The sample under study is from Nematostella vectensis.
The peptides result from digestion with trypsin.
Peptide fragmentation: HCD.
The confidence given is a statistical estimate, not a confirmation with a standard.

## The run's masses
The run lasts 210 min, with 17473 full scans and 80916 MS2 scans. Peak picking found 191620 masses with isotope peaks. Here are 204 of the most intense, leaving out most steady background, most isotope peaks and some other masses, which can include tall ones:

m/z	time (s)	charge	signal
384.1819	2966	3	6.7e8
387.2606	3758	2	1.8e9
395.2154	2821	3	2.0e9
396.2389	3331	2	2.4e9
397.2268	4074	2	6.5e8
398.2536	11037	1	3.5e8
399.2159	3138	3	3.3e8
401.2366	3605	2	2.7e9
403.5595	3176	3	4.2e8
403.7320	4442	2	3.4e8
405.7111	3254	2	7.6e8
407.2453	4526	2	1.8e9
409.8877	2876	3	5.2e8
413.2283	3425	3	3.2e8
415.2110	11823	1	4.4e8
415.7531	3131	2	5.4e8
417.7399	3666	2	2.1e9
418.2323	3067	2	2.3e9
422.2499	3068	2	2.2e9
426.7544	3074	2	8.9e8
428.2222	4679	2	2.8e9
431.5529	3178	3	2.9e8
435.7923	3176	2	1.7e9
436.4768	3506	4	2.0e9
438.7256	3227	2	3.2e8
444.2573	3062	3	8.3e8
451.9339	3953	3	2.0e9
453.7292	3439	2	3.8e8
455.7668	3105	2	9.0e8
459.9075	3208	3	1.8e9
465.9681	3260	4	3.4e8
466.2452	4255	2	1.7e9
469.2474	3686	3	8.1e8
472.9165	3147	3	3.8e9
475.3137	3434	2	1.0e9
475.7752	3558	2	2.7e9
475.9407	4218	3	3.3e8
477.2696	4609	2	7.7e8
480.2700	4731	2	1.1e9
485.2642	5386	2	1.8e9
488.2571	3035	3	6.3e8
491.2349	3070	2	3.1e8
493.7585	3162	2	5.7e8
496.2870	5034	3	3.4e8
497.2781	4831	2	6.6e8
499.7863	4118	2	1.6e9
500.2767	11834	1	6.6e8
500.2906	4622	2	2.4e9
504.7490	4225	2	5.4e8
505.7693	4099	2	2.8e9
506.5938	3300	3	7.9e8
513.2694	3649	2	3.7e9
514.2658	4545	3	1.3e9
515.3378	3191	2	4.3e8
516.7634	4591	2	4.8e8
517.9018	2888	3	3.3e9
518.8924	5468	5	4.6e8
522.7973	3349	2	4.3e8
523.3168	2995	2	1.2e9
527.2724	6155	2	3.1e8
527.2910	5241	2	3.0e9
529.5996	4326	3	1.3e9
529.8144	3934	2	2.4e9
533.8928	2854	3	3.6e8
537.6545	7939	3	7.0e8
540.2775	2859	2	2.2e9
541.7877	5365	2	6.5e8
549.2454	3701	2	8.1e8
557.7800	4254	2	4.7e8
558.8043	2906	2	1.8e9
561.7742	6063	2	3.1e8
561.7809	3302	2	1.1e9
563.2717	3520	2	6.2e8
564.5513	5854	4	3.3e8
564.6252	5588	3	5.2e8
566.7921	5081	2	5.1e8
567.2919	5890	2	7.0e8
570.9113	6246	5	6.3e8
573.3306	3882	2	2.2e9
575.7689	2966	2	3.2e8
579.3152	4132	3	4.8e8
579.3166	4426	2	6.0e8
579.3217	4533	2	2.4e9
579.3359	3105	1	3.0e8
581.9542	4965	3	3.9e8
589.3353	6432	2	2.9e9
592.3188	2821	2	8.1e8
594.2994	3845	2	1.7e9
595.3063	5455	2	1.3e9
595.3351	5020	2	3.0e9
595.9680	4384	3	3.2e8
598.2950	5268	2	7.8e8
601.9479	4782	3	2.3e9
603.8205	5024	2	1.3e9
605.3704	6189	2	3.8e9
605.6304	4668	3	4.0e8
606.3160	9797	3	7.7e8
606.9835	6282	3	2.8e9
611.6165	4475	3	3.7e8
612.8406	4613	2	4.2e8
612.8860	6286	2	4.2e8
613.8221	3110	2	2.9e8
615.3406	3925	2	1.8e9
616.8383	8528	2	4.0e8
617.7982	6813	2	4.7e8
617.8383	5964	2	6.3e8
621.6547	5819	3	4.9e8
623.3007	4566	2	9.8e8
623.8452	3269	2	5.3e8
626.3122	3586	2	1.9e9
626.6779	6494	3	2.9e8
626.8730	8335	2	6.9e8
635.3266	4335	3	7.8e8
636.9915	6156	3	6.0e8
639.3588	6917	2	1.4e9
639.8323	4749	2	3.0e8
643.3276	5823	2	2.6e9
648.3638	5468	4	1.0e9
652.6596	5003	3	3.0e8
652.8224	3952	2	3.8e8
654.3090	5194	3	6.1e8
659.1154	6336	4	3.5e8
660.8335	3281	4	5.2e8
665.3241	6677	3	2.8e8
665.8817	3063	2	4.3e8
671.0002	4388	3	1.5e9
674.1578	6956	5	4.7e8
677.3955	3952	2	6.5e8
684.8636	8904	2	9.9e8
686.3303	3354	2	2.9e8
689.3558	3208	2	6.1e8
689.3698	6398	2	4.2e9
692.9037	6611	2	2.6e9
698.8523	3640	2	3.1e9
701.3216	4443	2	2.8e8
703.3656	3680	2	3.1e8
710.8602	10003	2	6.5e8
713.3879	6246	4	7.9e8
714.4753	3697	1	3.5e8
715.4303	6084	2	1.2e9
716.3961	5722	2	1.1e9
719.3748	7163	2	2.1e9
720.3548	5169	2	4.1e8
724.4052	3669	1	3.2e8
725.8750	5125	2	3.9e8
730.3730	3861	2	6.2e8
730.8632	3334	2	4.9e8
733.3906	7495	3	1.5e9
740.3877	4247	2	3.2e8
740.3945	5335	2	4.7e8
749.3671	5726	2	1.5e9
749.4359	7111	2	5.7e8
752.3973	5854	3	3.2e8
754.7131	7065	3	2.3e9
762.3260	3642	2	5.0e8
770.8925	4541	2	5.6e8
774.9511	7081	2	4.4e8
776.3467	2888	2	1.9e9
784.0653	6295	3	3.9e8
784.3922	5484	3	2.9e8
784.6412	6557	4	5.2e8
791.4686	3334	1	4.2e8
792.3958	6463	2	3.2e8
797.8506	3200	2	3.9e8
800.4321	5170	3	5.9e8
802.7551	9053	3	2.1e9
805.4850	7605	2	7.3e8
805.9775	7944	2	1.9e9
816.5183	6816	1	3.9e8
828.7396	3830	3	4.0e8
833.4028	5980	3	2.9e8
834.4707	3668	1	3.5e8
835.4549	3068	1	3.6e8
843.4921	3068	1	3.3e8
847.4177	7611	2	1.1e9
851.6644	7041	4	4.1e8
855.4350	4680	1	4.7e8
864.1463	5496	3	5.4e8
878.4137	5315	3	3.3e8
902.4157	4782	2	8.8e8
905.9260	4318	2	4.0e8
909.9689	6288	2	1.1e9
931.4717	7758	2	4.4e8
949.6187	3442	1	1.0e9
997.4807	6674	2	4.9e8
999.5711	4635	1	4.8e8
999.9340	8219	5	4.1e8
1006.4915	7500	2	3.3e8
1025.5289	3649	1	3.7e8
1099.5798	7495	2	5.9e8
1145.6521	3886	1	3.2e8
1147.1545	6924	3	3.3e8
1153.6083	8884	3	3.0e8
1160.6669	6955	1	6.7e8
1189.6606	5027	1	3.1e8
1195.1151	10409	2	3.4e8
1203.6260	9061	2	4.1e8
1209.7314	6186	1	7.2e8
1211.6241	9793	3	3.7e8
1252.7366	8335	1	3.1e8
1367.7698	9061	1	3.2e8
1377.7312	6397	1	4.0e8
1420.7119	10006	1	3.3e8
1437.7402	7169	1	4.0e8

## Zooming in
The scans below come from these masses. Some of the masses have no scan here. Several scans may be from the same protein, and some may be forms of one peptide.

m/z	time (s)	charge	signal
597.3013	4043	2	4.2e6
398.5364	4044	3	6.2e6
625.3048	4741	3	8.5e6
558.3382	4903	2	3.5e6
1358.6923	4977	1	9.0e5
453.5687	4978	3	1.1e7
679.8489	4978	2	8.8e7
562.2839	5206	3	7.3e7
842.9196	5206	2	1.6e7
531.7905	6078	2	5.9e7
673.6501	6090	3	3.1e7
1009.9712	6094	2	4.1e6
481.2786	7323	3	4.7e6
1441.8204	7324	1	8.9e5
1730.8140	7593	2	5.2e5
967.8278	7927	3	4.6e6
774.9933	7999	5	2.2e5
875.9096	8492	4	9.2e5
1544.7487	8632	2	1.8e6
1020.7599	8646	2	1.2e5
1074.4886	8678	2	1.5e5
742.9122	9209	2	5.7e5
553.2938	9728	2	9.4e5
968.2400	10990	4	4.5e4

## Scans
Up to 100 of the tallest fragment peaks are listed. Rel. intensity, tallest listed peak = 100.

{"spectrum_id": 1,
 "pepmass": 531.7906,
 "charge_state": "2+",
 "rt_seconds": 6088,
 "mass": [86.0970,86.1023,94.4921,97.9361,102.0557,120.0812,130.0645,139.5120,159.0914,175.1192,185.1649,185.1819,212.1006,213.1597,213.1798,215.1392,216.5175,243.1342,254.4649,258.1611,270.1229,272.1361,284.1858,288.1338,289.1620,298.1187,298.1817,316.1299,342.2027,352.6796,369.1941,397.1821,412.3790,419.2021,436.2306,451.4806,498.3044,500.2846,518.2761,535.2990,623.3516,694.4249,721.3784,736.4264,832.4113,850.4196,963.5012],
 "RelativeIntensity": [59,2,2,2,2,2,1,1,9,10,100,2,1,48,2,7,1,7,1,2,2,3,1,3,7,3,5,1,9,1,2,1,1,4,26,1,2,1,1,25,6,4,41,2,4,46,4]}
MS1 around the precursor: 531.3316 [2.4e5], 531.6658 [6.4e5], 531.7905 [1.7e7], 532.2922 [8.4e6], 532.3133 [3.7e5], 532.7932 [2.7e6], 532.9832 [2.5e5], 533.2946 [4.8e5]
Annotated peaks: 175.1192 -> y1+ +R, 289.1620 -> y2+ +N, 436.2306 -> y3+ +F, 535.2990 -> y4+ +V, 721.3784 -> y5+ +W, 850.4196 -> y6+ +E, 963.5012 -> y7+ +L, 213.1597 -> b2+ +VL, 342.2027 -> b3+ +E, 272.1361 -> y2-NH3+, 419.2021 -> y3-NH3+, 518.2761 -> y4-NH3+, 352.6796 -> y5-NH3++, 832.4113 -> y6-H2O+, 185.1649 -> a2+, 215.1392 -> int(LE-CO), 243.1342 -> int(LE), 288.1338 -> int(EW-CO), 298.1187 -> int(EW-H2O), 316.1299 -> int(EW), 86.0970 -> Imm-L/I, 102.0557 -> Imm-E, 120.0812 -> Imm-F, 159.0914 -> Imm-W
Assignment: VLEWVFNR
Match confidence: very high

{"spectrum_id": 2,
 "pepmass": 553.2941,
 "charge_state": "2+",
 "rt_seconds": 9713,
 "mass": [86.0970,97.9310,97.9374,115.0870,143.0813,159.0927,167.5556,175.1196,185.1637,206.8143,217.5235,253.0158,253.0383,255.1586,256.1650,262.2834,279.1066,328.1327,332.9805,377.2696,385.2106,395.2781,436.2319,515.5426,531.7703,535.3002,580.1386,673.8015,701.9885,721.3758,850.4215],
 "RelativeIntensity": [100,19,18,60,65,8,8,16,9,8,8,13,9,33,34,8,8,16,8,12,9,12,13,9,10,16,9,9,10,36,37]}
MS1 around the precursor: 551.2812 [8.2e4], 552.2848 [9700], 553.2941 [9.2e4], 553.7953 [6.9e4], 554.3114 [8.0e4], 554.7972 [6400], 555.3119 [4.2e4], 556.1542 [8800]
Relative to scan 1, the neutral mass is about 43.01 Da heavier. The peaks in common include that scan's y1+, y3+, y4+, y5+ and y6+. Moved by the same mass: scan 1's b2+ to 256.1650, b3+ to 385.2106.
Annotated peaks: 175.1196 -> y1+ +R, 436.2319 -> y3+ +FN, 535.3002 -> y4+ +V, 721.3758 -> y5+ +W, 850.4215 -> y6+ +E, 143.0813 -> b1+ +[Carbamyl]-V, 256.1650 -> b2+ +L, 385.2106 -> b3+ +E, 115.0870 -> a1+, 86.0970 -> Imm-L/I, 159.0927 -> Imm-W
Assignment: [Carbamyl]-VLEWVFNR
Match confidence: high

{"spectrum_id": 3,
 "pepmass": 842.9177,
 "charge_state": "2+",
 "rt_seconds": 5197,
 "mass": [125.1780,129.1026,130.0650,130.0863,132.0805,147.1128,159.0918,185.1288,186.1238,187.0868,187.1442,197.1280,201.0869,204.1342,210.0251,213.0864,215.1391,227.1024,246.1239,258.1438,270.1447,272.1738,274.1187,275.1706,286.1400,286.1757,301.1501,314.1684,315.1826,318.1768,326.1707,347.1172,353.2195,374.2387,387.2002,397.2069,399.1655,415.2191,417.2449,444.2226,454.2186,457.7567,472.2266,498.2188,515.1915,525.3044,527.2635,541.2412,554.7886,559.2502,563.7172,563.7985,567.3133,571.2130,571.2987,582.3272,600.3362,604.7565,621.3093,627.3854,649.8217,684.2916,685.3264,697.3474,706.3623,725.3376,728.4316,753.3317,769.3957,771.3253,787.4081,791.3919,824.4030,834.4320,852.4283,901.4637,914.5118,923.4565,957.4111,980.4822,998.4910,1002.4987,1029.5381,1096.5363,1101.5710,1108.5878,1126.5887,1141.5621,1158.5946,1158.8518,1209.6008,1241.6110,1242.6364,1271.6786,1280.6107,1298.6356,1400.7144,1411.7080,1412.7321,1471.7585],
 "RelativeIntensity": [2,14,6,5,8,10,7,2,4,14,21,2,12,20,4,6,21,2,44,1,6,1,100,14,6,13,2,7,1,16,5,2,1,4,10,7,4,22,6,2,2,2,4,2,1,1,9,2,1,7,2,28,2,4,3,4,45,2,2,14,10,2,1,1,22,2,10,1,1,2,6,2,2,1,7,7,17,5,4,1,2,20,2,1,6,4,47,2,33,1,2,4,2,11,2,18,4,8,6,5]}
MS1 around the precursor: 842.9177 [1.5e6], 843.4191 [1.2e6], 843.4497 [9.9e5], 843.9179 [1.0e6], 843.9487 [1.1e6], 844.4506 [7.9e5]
Annotated peaks: 147.1128 -> y1+ +K, 204.1342 -> y2+ +G, 275.1706 -> y3+ +A, 374.2387 -> y4+ +V, 600.3362 -> y6+ +PE, 728.4316 -> y7+ +K, 914.5118 -> y8+ +W, 457.7567 -> y8++, 1029.5381 -> y9+ +D, 1126.5887 -> y10+ +P, 563.7985 -> y10++, 1241.6110 -> y11+ +D, 621.3093 -> y11++, 1298.6356 -> y12+ +G, 649.8217 -> y12++, 1411.7080 -> y13+ +L, 706.3623 -> y13++, 274.1187 -> b2+ +SW, 387.2002 -> b3+ +L, 444.2226 -> b4+ +G, 559.2502 -> b5+ +D, 771.3253 -> b7+ +PD, 957.4111 -> b8+ +W, 129.1026 -> y1-H2O+, 130.0863 -> y1-NH3+, 186.1238 -> y2-H2O+, 258.1438 -> y3-NH3+, 582.3272 -> y6-H2O+, 1108.5878 -> y10-H2O+, 554.7886 -> y10-H2O++, 1280.6107 -> y12-H2O+, 541.2412 -> b5-H2O+, 246.1239 -> a2+, 213.0864 -> int(DP), 227.1024 -> int(PE), 286.1400 -> int(LGD), 315.1826 -> int(WK), 326.1707 -> int(PEV), 397.2069 -> int(PEVA), 399.1655 -> int(PDW), 527.2635 -> int(PDWK), 159.0918 -> Imm-W
Assignment: SWLGDPDWKPEVAGK
Match confidence: very high

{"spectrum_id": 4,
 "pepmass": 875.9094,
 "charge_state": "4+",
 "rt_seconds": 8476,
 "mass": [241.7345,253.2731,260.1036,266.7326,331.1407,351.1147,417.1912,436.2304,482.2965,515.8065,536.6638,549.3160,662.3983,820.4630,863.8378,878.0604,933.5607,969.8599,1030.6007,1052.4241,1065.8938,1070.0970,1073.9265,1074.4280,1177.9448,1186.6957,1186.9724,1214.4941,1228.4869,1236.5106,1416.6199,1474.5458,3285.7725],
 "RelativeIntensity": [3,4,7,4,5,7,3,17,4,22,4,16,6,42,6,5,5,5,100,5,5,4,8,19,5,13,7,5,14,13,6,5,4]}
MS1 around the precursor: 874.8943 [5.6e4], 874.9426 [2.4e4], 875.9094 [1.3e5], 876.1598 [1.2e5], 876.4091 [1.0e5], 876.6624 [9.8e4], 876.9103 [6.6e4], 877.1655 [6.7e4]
Annotated peaks: 436.2304 -> y4+, 549.3160 -> y5+ +L, 662.3983 -> y6+ +I, 820.4630 -> y8+ +SA, 933.5607 -> y9+ +I, 1030.6007 -> y10+ +P, 515.8065 -> y10++, 1186.6957 -> y12+ +GV, 351.1147 -> b2+ +[Carbamyl]-FC[Carbamidomethyl], 1228.4869 -> b10+, 1474.5458 -> b12+ +MD, 1073.9265 -> b17++, 482.2965 -> int(PISAI), 1074.4280 -> b17++ M+1
Assignment: [Carbamyl]-FC[Carbamidomethyl]APSDHC[Carbamidomethyl]PIMDKDWENPAGVPISAILFGGR
Match confidence: very low

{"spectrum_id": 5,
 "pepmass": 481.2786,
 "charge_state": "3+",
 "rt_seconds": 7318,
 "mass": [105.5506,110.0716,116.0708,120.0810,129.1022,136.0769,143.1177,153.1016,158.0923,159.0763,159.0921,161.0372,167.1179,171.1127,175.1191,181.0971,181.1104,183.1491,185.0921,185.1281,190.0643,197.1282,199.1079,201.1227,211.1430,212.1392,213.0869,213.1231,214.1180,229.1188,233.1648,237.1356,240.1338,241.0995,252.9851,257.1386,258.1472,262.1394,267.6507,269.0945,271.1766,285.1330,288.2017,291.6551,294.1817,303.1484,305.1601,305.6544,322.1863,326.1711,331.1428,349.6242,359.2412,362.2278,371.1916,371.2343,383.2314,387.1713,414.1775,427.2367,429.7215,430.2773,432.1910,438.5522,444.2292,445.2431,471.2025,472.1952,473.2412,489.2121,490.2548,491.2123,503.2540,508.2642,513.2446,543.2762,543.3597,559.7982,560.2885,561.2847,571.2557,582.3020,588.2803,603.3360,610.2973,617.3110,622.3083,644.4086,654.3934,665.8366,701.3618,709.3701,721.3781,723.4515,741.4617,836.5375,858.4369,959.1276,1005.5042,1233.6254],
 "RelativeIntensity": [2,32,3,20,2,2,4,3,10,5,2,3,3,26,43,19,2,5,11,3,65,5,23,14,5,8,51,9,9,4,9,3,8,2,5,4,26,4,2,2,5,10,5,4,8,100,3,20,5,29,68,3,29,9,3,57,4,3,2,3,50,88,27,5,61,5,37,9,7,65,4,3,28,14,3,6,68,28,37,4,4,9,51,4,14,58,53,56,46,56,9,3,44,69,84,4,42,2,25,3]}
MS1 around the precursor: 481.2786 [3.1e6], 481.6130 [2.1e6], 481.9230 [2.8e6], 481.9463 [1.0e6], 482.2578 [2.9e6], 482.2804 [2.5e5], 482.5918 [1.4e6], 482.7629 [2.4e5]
Annotated peaks: 175.1191 -> y1+ +R, 322.1863 -> y2+ +F, 508.2642 -> y3+ +W, 622.3083 -> y4+ +N, 721.3781 -> y5+ +V, 858.4369 -> y6+ +H, 429.7215 -> y6++, 1005.5042 -> y7+ +F, 503.2540 -> y7++, 559.7982 -> y8++ +I, 211.1430 -> b2+ +LP, 158.0923 -> y1-NH3+, 305.1601 -> y2-NH3+, 490.2548 -> y3-H2O+, 303.1484 -> y4-NH3++, 183.1491 -> a2+, 110.0716 -> Imm-H, 120.0810 -> Imm-F, 159.0921 -> Imm-W
Assignment: LPLIFHVNWFR
Match confidence: high

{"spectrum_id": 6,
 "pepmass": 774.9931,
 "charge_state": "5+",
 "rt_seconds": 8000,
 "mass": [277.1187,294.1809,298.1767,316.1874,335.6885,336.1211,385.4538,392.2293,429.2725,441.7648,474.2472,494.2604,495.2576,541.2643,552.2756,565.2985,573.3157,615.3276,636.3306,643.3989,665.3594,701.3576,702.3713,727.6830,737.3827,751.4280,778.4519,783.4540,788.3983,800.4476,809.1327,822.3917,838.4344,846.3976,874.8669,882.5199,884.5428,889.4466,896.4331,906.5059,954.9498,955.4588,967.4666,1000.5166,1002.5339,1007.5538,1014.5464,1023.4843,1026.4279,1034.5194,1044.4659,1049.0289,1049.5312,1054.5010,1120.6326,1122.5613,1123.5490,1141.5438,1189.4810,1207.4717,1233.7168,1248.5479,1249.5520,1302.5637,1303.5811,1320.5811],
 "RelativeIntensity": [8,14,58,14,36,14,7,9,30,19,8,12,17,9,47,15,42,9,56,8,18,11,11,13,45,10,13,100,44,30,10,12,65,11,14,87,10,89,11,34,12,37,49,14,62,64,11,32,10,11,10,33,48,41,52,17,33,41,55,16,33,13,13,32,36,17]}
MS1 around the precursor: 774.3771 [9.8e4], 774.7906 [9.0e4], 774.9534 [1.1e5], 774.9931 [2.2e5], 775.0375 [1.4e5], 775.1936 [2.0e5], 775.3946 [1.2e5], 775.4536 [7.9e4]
Annotated peaks: 294.1809 -> y2+ +FK, 494.2604 -> y4+ +AE, 565.2985 -> y5+ +A, 636.3306 -> y6+ +A, 737.3827 -> y7+ +T, 838.4344 -> y8+ +T, 967.4666 -> y9+ +E, 1054.5010 -> y10+ +S, 1141.5438 -> y11+ +S, 474.2472 -> b4+, 573.3157 -> b5+ +V, 335.6885 -> b6++ +P, 783.4540 -> b7+ +L, 392.2293 -> b7++, 882.5199 -> b8+ +V, 441.7648 -> b8++, 1049.0289 -> b18++, 1122.5613 -> b19++ +F, 1049.5312 -> b18++ M+1
Assignment: RPYGVPLVMQSFNWQHGVFLATSLSSETTAAAEFK picked at isotope +1
Match confidence: high

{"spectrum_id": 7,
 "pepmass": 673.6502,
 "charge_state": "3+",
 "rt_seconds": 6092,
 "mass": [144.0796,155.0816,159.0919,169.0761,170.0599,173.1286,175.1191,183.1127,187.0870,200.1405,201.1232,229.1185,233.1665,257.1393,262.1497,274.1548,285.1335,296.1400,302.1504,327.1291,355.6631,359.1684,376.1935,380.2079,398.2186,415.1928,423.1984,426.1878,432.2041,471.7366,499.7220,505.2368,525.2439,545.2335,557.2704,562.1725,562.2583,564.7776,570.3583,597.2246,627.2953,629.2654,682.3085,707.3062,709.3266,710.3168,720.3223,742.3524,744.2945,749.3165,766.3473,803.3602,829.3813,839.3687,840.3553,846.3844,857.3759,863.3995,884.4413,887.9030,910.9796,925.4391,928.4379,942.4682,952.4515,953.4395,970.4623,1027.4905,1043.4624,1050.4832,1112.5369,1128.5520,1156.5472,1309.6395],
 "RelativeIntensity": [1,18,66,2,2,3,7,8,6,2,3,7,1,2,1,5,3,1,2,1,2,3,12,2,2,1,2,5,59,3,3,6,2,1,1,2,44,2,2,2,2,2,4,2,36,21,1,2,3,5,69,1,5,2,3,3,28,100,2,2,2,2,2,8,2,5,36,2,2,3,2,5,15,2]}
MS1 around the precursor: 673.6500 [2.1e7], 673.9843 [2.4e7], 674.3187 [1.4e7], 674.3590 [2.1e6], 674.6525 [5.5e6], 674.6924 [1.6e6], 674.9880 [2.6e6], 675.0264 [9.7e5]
Annotated peaks: 175.1191 -> y1+ +R, 262.1497 -> y2+ +S, 376.1935 -> y3+ +N, 505.2368 -> y4+ +E, 562.2583 -> y5+ +G, 709.3266 -> y6+ +F, 766.3473 -> y7+ +G, 863.3995 -> y8+ +P, 432.2041 -> y8++, 525.2439 -> y9++ +W, 1309.6395 -> y11+ +FL, 953.4395 -> y16++, 229.1185 -> b2+ +LD, 710.3168 -> b6+, 355.6631 -> b6++, 857.3759 -> b7+ +F, 970.4623 -> b8+ +L, 1156.5472 -> b9+ +W, 627.2953 -> b10++ +P, 359.1684 -> y3-NH3+, 545.2335 -> y5-NH3+, 749.3165 -> y7-NH3+, 846.3844 -> y8-NH3+, 423.1984 -> y8-H2O++, 839.3687 -> b7-H2O+, 840.3553 -> b7-NH3+, 952.4515 -> b8-H2O+, 201.1232 -> a2+, 829.3813 -> a7+, 942.4682 -> a8+, 1128.5520 -> a9+, 155.0816 -> int(PG), 257.1393 -> int(HF-CO), 285.1335 -> int(HF), 302.1504 -> int(PGF), 398.2186 -> int(HFL), 159.0919 -> Imm-W
Assignment: LDNTEHFLWPGFGENSR
Match confidence: very high

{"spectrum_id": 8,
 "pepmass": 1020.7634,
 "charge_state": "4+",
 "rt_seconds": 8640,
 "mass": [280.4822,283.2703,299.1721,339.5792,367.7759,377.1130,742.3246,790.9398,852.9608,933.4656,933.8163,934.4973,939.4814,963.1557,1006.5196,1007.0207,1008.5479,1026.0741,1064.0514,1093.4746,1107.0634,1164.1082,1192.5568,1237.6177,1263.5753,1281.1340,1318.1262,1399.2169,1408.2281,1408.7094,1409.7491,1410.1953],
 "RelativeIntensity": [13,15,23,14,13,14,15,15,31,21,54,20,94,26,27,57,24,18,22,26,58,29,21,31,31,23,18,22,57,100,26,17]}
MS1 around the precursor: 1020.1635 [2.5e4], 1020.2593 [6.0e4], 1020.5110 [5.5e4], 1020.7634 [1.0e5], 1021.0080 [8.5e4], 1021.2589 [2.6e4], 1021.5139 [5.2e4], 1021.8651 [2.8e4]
Annotated peaks: 1008.5479 -> y9+, 1006.5196 -> y18++, 1107.0634 -> y20++ +SN, 1408.2281 -> y26++, 299.1721 -> b3+ +AIN, 742.3246 -> b7+, 1093.4746 -> b10+ +FFG, 1192.5568 -> b11+ +V, 1263.5753 -> b12+ +A, 1399.2169 -> y26-H2O++, 1007.0207 -> y18++ M+1
Assignment: AINPEC[Carbamidomethyl]GFFGVAPGTSFLSNPIAMSTFQKDTIFTNVAK picked at isotope +2
Match confidence: very low
Other possibilities: AINPEC[Carbamidomethyl]GFFGVAPGTSFLSNPIAMSTFQ[Deamidated]KDTIFTNVAK picked at isotope +1 - very low; AINPEC[Carbamidomethyl]GFFGVAPGTSFLSNPIAMSTFQKDTIFTN[Deamidated]VAK picked at isotope +1 - very low
The extra dalton could be deamidation or an isotope peak.

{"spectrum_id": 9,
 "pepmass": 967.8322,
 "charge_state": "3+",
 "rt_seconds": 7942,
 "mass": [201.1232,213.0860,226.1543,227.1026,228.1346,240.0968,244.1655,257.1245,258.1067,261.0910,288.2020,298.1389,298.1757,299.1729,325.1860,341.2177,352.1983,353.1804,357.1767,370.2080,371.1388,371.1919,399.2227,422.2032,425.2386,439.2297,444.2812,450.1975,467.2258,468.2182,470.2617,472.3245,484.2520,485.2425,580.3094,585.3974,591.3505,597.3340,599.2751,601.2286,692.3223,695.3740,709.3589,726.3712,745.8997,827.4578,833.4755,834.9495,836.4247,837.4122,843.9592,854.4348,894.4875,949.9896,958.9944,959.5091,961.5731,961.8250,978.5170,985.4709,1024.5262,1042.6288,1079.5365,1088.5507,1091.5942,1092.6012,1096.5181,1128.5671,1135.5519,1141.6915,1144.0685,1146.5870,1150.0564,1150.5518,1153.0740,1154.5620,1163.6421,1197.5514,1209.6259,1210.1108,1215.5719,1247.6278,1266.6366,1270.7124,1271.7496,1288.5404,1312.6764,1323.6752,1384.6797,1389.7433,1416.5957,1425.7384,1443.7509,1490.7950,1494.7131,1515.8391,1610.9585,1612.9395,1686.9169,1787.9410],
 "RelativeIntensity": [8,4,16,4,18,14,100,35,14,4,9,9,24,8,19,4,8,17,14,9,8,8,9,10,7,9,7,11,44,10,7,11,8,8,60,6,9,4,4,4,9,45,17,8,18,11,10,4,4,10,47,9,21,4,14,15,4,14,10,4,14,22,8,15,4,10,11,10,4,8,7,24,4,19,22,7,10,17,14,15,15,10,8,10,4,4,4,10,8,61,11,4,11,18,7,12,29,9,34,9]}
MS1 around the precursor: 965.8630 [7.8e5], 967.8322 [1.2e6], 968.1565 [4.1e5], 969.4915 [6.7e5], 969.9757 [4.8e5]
Annotated peaks: 244.1655 -> y2+ +PK, 444.2812 -> y4+ +SI, 591.3505 -> y5+ +F, 833.4755 -> y7+ +EL, 961.5731 -> y8+ +K, 1092.6012 -> y9+ +M, 1163.6421 -> y10+ +A, 1389.7433 -> y12+ +PE, 695.3740 -> y12++, 1490.7950 -> y13+ +T, 745.8997 -> y13++, 1686.9169 -> y15+ +PV, 843.9592 -> y15++, 1787.9410 -> y16+ +T, 894.4875 -> y16++, 958.9944 -> y17++ +E, 1024.5262 -> y18++ +M, 1088.5507 -> y19++ +Q, 1153.0740 -> y20++ +E, 1209.6259 -> y21++ +L, 1266.6366 -> y22++ +N, 257.1245 -> b3+ +QGA, 370.2080 -> b4+ +L, 484.2520 -> b5+ +N, 597.3340 -> b6+ +L, 726.3712 -> b7+ +E, 854.4348 -> b8+ +Q, 985.4709 -> b9+ +M, 1215.5719 -> b11+ +ET, 226.1543 -> y2-H2O+, 834.9495 -> y15-H2O++, 949.9896 -> y17-H2O++, 1079.5365 -> y19-H2O++, 1144.0685 -> y20-H2O++, 240.0968 -> b3-NH3+, 352.1983 -> b4-H2O+, 353.1804 -> b4-NH3+, 467.2258 -> b5-NH3+, 580.3094 -> b6-NH3+, 709.3589 -> b7-NH3+, 836.4247 -> b8-H2O+, 837.4122 -> b8-NH3+, 1096.5181 -> b10-H2O+, 1197.5514 -> b11-H2O+, 1494.7131 -> b14-H2O+, 961.8250 -> prec-H2O+++, 201.1232 -> int(VT), 227.1026 -> int(PE), 228.1346 -> int(LN), 258.1067 -> int(EQ), 261.0910 -> int(ME), 298.1389 -> int(PEA), 298.1757 -> int(TPV), 299.1729 -> int(ALN), 341.2177 -> int(LNL), 357.1767 -> int(NLE), 371.1919 -> int(LEQ), 399.2227 -> int(TPVT), 470.2617 -> int(LNLE)
Assignment: QGALNLEQMETPVTPEAMKELFSIPK
Match confidence: very high

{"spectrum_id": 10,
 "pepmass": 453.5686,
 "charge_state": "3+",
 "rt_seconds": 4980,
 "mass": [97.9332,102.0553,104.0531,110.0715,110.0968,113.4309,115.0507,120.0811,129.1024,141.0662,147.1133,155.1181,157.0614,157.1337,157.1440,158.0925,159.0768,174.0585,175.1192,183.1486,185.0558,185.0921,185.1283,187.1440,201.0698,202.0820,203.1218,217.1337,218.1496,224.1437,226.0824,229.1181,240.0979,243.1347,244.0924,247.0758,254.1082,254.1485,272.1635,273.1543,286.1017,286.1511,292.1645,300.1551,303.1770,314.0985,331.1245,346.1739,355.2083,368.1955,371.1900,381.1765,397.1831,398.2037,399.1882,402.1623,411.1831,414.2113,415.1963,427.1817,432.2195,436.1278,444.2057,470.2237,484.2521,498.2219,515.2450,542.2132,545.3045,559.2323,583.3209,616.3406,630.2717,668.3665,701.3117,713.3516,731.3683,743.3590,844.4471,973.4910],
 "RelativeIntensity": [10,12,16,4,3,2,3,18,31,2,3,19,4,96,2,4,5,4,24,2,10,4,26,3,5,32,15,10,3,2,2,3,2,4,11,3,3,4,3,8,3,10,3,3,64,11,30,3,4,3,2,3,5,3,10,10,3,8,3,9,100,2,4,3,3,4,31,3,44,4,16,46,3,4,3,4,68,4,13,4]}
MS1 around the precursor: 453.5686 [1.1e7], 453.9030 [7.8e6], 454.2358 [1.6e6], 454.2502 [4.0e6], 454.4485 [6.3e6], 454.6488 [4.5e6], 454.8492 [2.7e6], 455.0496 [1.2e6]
Annotated peaks: 175.1192 -> y1+ +R, 303.1770 -> y2+ +Q, 432.2195 -> y3+ +E, 545.3045 -> y4+ +L, 273.1543 -> y4++, 616.3406 -> y5+ +A, 731.3683 -> y6+ +D, 844.4471 -> y7+ +L, 973.4910 -> y8+ +E, 185.1283 -> b2+ +AI, 272.1635 -> b3+ +S, 515.2450 -> b5+ +NE, 743.3590 -> b7+ +LD, 158.0925 -> y1-NH3+, 286.1511 -> y2-NH3+, 414.2113 -> y3-H2O+, 415.1963 -> y3-NH3+, 713.3516 -> y6-H2O+, 254.1485 -> b3-H2O+, 368.1955 -> b4-H2O+, 498.2219 -> b5-NH3+, 157.1337 -> a2+, 202.0820 -> int(SN), 226.0824 -> int(NE-H2O), 229.1181 -> int(LD), 243.1347 -> int(EL), 244.0924 -> int(NE), 300.1551 -> int(LDA), 331.1245 -> int(SNE), 371.1900 -> int(LEQ), 444.2057 -> int(ISNE), 102.0553 -> Imm-E
Assignment: AISNELDALEQR
Match confidence: very high

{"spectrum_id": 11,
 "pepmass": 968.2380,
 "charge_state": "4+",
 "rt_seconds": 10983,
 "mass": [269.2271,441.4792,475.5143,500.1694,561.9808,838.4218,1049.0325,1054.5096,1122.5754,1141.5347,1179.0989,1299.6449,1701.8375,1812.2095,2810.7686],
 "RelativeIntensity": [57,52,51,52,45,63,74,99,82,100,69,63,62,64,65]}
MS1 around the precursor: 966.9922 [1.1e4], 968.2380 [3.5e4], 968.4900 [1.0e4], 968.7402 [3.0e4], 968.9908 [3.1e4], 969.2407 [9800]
Annotated peaks: 838.4218 -> y8+, 1054.5096 -> y10+ +SE, 1141.5347 -> y11+ +S, 1049.0325 -> b18++, 1122.5754 -> b19++ +F, 1179.0989 -> b20++ +L, 1299.6449 -> b23-H2O++
Assignment: RPYGVPLVMQSFNWQHGVFLATSLSSETTAAAEFK
Match confidence: low

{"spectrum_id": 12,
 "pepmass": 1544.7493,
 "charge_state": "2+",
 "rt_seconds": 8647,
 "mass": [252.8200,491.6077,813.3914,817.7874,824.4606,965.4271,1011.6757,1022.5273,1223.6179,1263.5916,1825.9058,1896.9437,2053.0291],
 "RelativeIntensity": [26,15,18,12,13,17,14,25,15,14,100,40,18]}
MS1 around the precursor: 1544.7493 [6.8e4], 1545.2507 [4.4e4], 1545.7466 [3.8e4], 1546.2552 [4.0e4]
Annotated peaks: 1022.5273 -> y9+, 1825.9058 -> y17+, 1896.9437 -> y18+ +A, 2053.0291 -> y20+ +GV
Assignment: AINPEC[Carbamidomethyl]GFFGVAPGTSFLSNPIAMSTFQK
Match confidence: low

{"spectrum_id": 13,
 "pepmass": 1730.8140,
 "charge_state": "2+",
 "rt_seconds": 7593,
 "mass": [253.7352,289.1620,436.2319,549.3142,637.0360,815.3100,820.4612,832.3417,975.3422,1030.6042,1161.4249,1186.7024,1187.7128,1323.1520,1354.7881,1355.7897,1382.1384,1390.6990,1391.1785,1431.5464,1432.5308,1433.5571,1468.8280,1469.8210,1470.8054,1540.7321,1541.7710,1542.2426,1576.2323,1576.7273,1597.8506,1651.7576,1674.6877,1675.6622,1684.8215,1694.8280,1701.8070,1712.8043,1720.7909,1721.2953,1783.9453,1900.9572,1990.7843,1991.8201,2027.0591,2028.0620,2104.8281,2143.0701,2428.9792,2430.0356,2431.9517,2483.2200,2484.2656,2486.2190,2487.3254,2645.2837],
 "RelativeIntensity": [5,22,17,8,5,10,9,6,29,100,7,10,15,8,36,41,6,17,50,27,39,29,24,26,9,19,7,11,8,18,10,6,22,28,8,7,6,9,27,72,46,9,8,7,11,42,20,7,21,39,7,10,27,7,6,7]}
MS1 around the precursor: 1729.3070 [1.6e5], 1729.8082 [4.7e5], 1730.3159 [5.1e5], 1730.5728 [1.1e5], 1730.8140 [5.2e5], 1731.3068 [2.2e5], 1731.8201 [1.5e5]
Annotated peaks: 289.1620 -> y3+ +GGR, 436.2319 -> y4+ +F, 549.3142 -> y5+ +L, 820.4612 -> y8+ +SAI, 1030.6042 -> y10+ +PI, 1186.7024 -> y12+ +GV, 1354.7881 -> y14+ +PA, 1469.8210 -> y15+ +N[Deamidated], 2028.0620 -> y19+, 2143.0701 -> y20+ +D, 2484.2656 -> y23+ +PIM, 1391.1785 -> y25++ +HC[Carbamidomethyl], 1540.7321 -> y28++ +PSD, 1576.2323 -> y29++ +A, 815.3100 -> b7+, 975.3422 -> b8+ +C[Carbamidomethyl], 1431.5464 -> b12+, 1674.6877 -> b14+ +KD, 2104.8281 -> b17+ +WEN[Deamidated], 2428.9792 -> b21+, 1576.7273 -> b28-H2O++, 1720.7909 -> prec-H2O++, 1721.2953 -> prec-NH3++, 1187.7128 -> y12+ M+1, 1355.7897 -> y14+ M+1
Assignment: FC[Carbamidomethyl]APSDHC[Carbamidomethyl]PIMDKDWEN[Deamidated]PAGVPISAILFGGR picked at isotope +2
Match confidence: high

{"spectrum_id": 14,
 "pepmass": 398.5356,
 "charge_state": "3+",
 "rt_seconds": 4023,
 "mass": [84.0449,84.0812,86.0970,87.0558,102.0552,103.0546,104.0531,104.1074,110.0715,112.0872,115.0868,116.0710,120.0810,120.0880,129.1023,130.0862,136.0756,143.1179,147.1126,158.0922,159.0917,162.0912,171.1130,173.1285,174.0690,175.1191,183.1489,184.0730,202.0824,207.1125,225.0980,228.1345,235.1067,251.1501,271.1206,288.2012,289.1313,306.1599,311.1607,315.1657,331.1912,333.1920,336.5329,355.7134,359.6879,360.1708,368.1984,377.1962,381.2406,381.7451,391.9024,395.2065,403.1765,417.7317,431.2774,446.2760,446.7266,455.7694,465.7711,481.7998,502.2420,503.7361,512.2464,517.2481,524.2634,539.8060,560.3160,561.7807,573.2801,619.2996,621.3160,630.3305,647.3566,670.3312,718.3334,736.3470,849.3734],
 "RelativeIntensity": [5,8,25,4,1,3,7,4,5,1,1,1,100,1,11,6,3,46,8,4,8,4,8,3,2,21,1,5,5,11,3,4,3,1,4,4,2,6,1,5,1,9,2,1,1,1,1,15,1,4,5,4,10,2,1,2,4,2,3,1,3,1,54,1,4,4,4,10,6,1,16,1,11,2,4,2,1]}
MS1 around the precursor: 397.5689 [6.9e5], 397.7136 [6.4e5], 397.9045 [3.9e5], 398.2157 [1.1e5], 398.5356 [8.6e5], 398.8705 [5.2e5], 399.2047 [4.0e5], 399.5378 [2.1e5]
Annotated peaks: 175.1191 -> y1+ +R, 306.1599 -> y2+ +M, 377.1962 -> y3+ +A, 524.2634 -> y4+ +F, 621.3160 -> y5+ +P, 311.1607 -> y5++, 736.3470 -> y6+ +D, 446.7266 -> y7++ +R, 512.2464 -> y8++ +M, 561.7807 -> y9++ +V, 171.1130 -> b2+ +AV, 573.2801 -> b5+ +MRD, 670.3312 -> b6+ +P, 158.0922 -> y1-NH3+, 289.1313 -> y2-NH3+, 360.1708 -> y3-NH3+, 718.3334 -> y6-H2O+, 503.7361 -> y8-NH3++, 143.1179 -> a2+, 403.1765 -> int(MRD), 502.2420 -> int(VMRD), 104.0531 -> Imm-M, 112.0872 -> Imm-R-NH3, 120.0810 -> Imm-F
Assignment: AVMRDPFAMR
Match confidence: very high

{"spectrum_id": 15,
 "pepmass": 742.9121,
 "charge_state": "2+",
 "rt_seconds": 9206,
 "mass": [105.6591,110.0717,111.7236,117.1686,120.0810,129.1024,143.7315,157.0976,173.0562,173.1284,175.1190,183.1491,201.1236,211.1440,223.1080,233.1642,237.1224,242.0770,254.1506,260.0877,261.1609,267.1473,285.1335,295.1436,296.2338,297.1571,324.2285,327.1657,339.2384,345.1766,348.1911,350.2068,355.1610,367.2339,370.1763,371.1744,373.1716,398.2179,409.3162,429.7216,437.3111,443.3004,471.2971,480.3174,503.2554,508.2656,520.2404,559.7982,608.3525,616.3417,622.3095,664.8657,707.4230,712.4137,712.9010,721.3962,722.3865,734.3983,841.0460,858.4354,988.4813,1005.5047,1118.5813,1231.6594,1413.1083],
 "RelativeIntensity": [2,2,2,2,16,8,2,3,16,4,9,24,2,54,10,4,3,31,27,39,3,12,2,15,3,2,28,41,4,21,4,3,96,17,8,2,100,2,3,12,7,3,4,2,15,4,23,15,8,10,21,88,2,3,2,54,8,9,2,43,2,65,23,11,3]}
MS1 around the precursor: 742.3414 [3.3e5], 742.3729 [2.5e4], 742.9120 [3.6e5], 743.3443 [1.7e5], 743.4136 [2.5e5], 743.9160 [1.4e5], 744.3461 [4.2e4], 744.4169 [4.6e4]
Against scan 5, the neutral mass is about 43.00 Da heavier. The peaks in common include that scan's y1+, y3+, y4+, y6+, y6++, y7+, y7++ and y8++.
Annotated peaks: 175.1190 -> y1+ +R, 508.2656 -> y3+ +WF, 622.3095 -> y4+ +N, 858.4354 -> y6+ +HV, 429.7216 -> y6++, 1005.5047 -> y7+ +F, 503.2554 -> y7++, 1118.5813 -> y8+ +I, 559.7982 -> y8++, 616.3417 -> y9++ +L, 664.8657 -> y10++ +P, 157.0976 -> b1+ +[Carbamyl]-L, 254.1506 -> b2+ +P, 367.2339 -> b3+ +L, 480.3174 -> b4+ +I, 988.4813 -> y7-NH3+, 129.1024 -> a1+, 339.2384 -> a3+, 734.3983 -> prec-NH3++, 324.2285 -> int(PLI), 398.2179 -> int(IFH), 471.2971 -> int(PLIF), 608.3525 -> int(PLIFH), 707.4230 -> int(PLIFHV), 110.0717 -> Imm-H, 120.0810 -> Imm-F
Assignment: [Carbamyl]-LPLIFHVNWFR
Match confidence: moderate

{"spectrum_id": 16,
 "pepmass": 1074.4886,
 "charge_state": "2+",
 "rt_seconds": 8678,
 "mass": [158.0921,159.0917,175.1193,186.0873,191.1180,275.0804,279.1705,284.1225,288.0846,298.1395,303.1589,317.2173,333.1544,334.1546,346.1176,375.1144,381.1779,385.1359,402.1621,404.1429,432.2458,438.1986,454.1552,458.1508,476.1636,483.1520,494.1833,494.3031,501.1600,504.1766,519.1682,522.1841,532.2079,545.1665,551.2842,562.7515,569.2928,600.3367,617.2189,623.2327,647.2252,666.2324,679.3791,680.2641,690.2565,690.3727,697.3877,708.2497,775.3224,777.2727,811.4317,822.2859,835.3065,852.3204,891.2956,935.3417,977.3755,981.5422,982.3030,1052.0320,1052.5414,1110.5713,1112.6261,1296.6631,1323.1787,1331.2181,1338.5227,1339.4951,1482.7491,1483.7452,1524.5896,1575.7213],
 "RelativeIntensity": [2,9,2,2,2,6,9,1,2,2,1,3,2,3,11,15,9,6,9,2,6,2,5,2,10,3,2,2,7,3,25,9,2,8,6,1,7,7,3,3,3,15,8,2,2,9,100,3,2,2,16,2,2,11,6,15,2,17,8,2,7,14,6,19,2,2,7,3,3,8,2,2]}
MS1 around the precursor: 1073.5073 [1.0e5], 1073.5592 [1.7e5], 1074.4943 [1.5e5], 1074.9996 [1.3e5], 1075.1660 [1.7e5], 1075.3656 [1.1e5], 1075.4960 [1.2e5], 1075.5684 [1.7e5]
Annotated peaks: 317.2173 -> y3+ +GIK, 432.2458 -> y4+ +D, 600.3367 -> y6+ +PA, 697.3877 -> y7+ +P, 811.4317 -> y8+ +N, 981.5422 -> y10+ +GL, 1110.5713 -> y11+ +E, 1296.6631 -> y12+ +W, 1482.7491 -> y13+ +W, 404.1429 -> b4+, 519.1682 -> b5+ +D, 666.2324 -> b6+ +F, 852.3204 -> b7+ +W, 679.3791 -> y7-H2O+, 501.1600 -> b5-H2O+, 284.1225 -> int(PAD), 288.0846 -> int(DGD), 334.1546 -> int(FW), 375.1144 -> int(SDGD), 381.1779 -> int(PPAD), 438.1986 -> int(PPADG), 551.2842 -> int(PPADGI), 159.0917 -> Imm-W
Assignment: [Carbamyl]-TSDGDFWWEGLNPPADGIK
Match confidence: high

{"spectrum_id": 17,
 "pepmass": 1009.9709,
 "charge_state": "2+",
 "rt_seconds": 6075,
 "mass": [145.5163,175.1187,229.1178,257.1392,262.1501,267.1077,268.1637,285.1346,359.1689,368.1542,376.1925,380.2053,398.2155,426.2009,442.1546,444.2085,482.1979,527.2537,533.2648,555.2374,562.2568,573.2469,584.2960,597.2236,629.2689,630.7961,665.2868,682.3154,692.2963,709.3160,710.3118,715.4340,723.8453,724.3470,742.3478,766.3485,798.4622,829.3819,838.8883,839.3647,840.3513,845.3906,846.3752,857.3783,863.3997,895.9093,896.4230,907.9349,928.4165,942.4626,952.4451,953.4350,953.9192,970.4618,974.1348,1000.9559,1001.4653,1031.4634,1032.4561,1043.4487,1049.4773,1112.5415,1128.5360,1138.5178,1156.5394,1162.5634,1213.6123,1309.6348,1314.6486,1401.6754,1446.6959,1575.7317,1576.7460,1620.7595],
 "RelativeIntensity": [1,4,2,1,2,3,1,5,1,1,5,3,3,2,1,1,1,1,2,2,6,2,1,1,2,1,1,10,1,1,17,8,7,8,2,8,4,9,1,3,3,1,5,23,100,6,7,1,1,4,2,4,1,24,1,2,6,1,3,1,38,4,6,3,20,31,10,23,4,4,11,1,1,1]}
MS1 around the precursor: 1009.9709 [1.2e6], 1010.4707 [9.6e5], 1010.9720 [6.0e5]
Same neutral mass as scan 7, in a different charge state and at about the same time. Shared peaks include that scan's y2+, y3+, y5+, y6+, y7+, y8+, y11+ and y16++.
Annotated peaks: 175.1187 -> y1+ +R, 262.1501 -> y2+ +S, 376.1925 -> y3+ +N, 562.2568 -> y5+ +GE, 709.3160 -> y6+ +F, 766.3485 -> y7+ +G, 863.3997 -> y8+ +P, 1049.4773 -> y9+ +W, 1162.5634 -> y10+ +L, 1309.6348 -> y11+ +F, 1446.6959 -> y12+ +H, 723.8453 -> y12++, 1575.7317 -> y13+ +E, 838.8883 -> y14++ +T, 895.9093 -> y15++ +N, 953.4350 -> y16++ +D, 229.1178 -> b2+ +LD, 444.2085 -> b4+ +NT, 573.2469 -> b5+ +E, 710.3118 -> b6+ +H, 857.3783 -> b7+ +F, 970.4618 -> b8+ +L, 1156.5394 -> b9+ +W, 359.1689 -> y3-NH3+, 845.3906 -> y8-H2O+, 846.3752 -> y8-NH3+, 1031.4634 -> y9-H2O+, 1032.4561 -> y9-NH3+, 426.2009 -> b4-H2O+, 555.2374 -> b5-H2O+, 692.2963 -> b6-H2O+, 839.3647 -> b7-H2O+, 840.3513 -> b7-NH3+, 952.4451 -> b8-H2O+, 1138.5178 -> b9-H2O+, 682.3154 -> a6+, 829.3819 -> a7+, 942.4626 -> a8+, 1000.9559 -> prec-H2O++, 1001.4653 -> prec-NH3++, 257.1392 -> int(HF-CO), 267.1077 -> int(EH), 285.1346 -> int(HF), 368.1542 -> int(TEH), 398.2155 -> int(HFL), 482.1979 -> int(NTEH), 584.2960 -> int(HFLW), 724.3470 -> y12++ M+1, 1576.7460 -> y13+ M+1
Assignment: LDNTEHFLWPGFGENSR
Match confidence: very high

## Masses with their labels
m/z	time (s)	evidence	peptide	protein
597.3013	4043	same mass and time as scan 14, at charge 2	AVMRDPFAMR	phosphoenolpyruvate carboxykinase (GTP) (A7S417)
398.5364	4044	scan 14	AVMRDPFAMR	phosphoenolpyruvate carboxykinase (GTP) (A7S417)
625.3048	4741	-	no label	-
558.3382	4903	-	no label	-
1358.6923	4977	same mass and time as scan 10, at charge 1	AISNELDALEQR	phosphoenolpyruvate carboxykinase (GTP) (A7S417)
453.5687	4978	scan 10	AISNELDALEQR	phosphoenolpyruvate carboxykinase (GTP) (A7S417)
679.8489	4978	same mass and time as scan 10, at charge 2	AISNELDALEQR	phosphoenolpyruvate carboxykinase (GTP) (A7S417)
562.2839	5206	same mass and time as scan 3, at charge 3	SWLGDPDWKPEVAGK	phosphoenolpyruvate carboxykinase (GTP) (A7S417)
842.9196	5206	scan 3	SWLGDPDWKPEVAGK	phosphoenolpyruvate carboxykinase (GTP) (A7S417)
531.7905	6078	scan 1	VLEWVFNR	phosphoenolpyruvate carboxykinase (GTP) (A7S417)
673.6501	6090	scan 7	LDNTEHFLWPGFGENSR	phosphoenolpyruvate carboxykinase (GTP) (A7S417)
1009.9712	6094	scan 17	LDNTEHFLWPGFGENSR	phosphoenolpyruvate carboxykinase (GTP) (A7S417)
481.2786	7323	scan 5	LPLIFHVNWFR	phosphoenolpyruvate carboxykinase (GTP) (A7S417)
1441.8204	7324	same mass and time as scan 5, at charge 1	LPLIFHVNWFR	phosphoenolpyruvate carboxykinase (GTP) (A7S417)
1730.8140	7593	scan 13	FC[Carbamidomethyl]APSDHC[Carbamidomethyl]PIMDKDWEN[Deamidated]PAGVPISAILFGGR picked at isotope +2	phosphoenolpyruvate carboxykinase (GTP) (A7S417)
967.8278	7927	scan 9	QGALNLEQMETPVTPEAMKELFSIPK	phosphoenolpyruvate carboxykinase (GTP) (A7S417)
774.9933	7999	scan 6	RPYGVPLVMQSFNWQHGVFLATSLSSETTAAAEFK picked at isotope +1	phosphoenolpyruvate carboxykinase (GTP) (A7S417)
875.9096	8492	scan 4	[Carbamyl]-FC[Carbamidomethyl]APSDHC[Carbamidomethyl]PIMDKDWENPAGVPISAILFGGR (only a guess)	phosphoenolpyruvate carboxykinase (GTP) (A7S417), if the peptide is right
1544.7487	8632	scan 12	AINPEC[Carbamidomethyl]GFFGVAPGTSFLSNPIAMSTFQK (uncertain)	phosphoenolpyruvate carboxykinase (GTP) (A7S417), if the peptide is right
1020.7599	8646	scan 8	AINPEC[Carbamidomethyl]GFFGVAPGTSFLSNPIAMSTFQKDTIFTNVAK picked at isotope +2 (only a guess)	phosphoenolpyruvate carboxykinase (GTP) (A7S417), if the peptide is right
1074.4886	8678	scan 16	[Carbamyl]-TSDGDFWWEGLNPPADGIK	phosphoenolpyruvate carboxykinase (GTP) (A7S417)
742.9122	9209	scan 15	[Carbamyl]-LPLIFHVNWFR (uncertain)	phosphoenolpyruvate carboxykinase (GTP) (A7S417), if the peptide is right
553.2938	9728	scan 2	[Carbamyl]-VLEWVFNR	phosphoenolpyruvate carboxykinase (GTP) (A7S417)
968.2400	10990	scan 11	RPYGVPLVMQSFNWQHGVFLATSLSSETTAAAEFK (uncertain)	phosphoenolpyruvate carboxykinase (GTP) (A7S417), if the peptide is right

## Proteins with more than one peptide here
- Scans 1, 2, 3, 5, 6, 7, 9, 10, 13, 14, 16 and 17: 10 peptides of phosphoenolpyruvate carboxykinase (GTP) (NEMVEDRAFT_v1g166171, A7S417). These scans cover residues 359-377, 380-394, 406-471, 474-483, 508-543, 561-586 and 611-622 of its 627 residues. Scans 4, 8, 11, 12 and 15 may belong here too.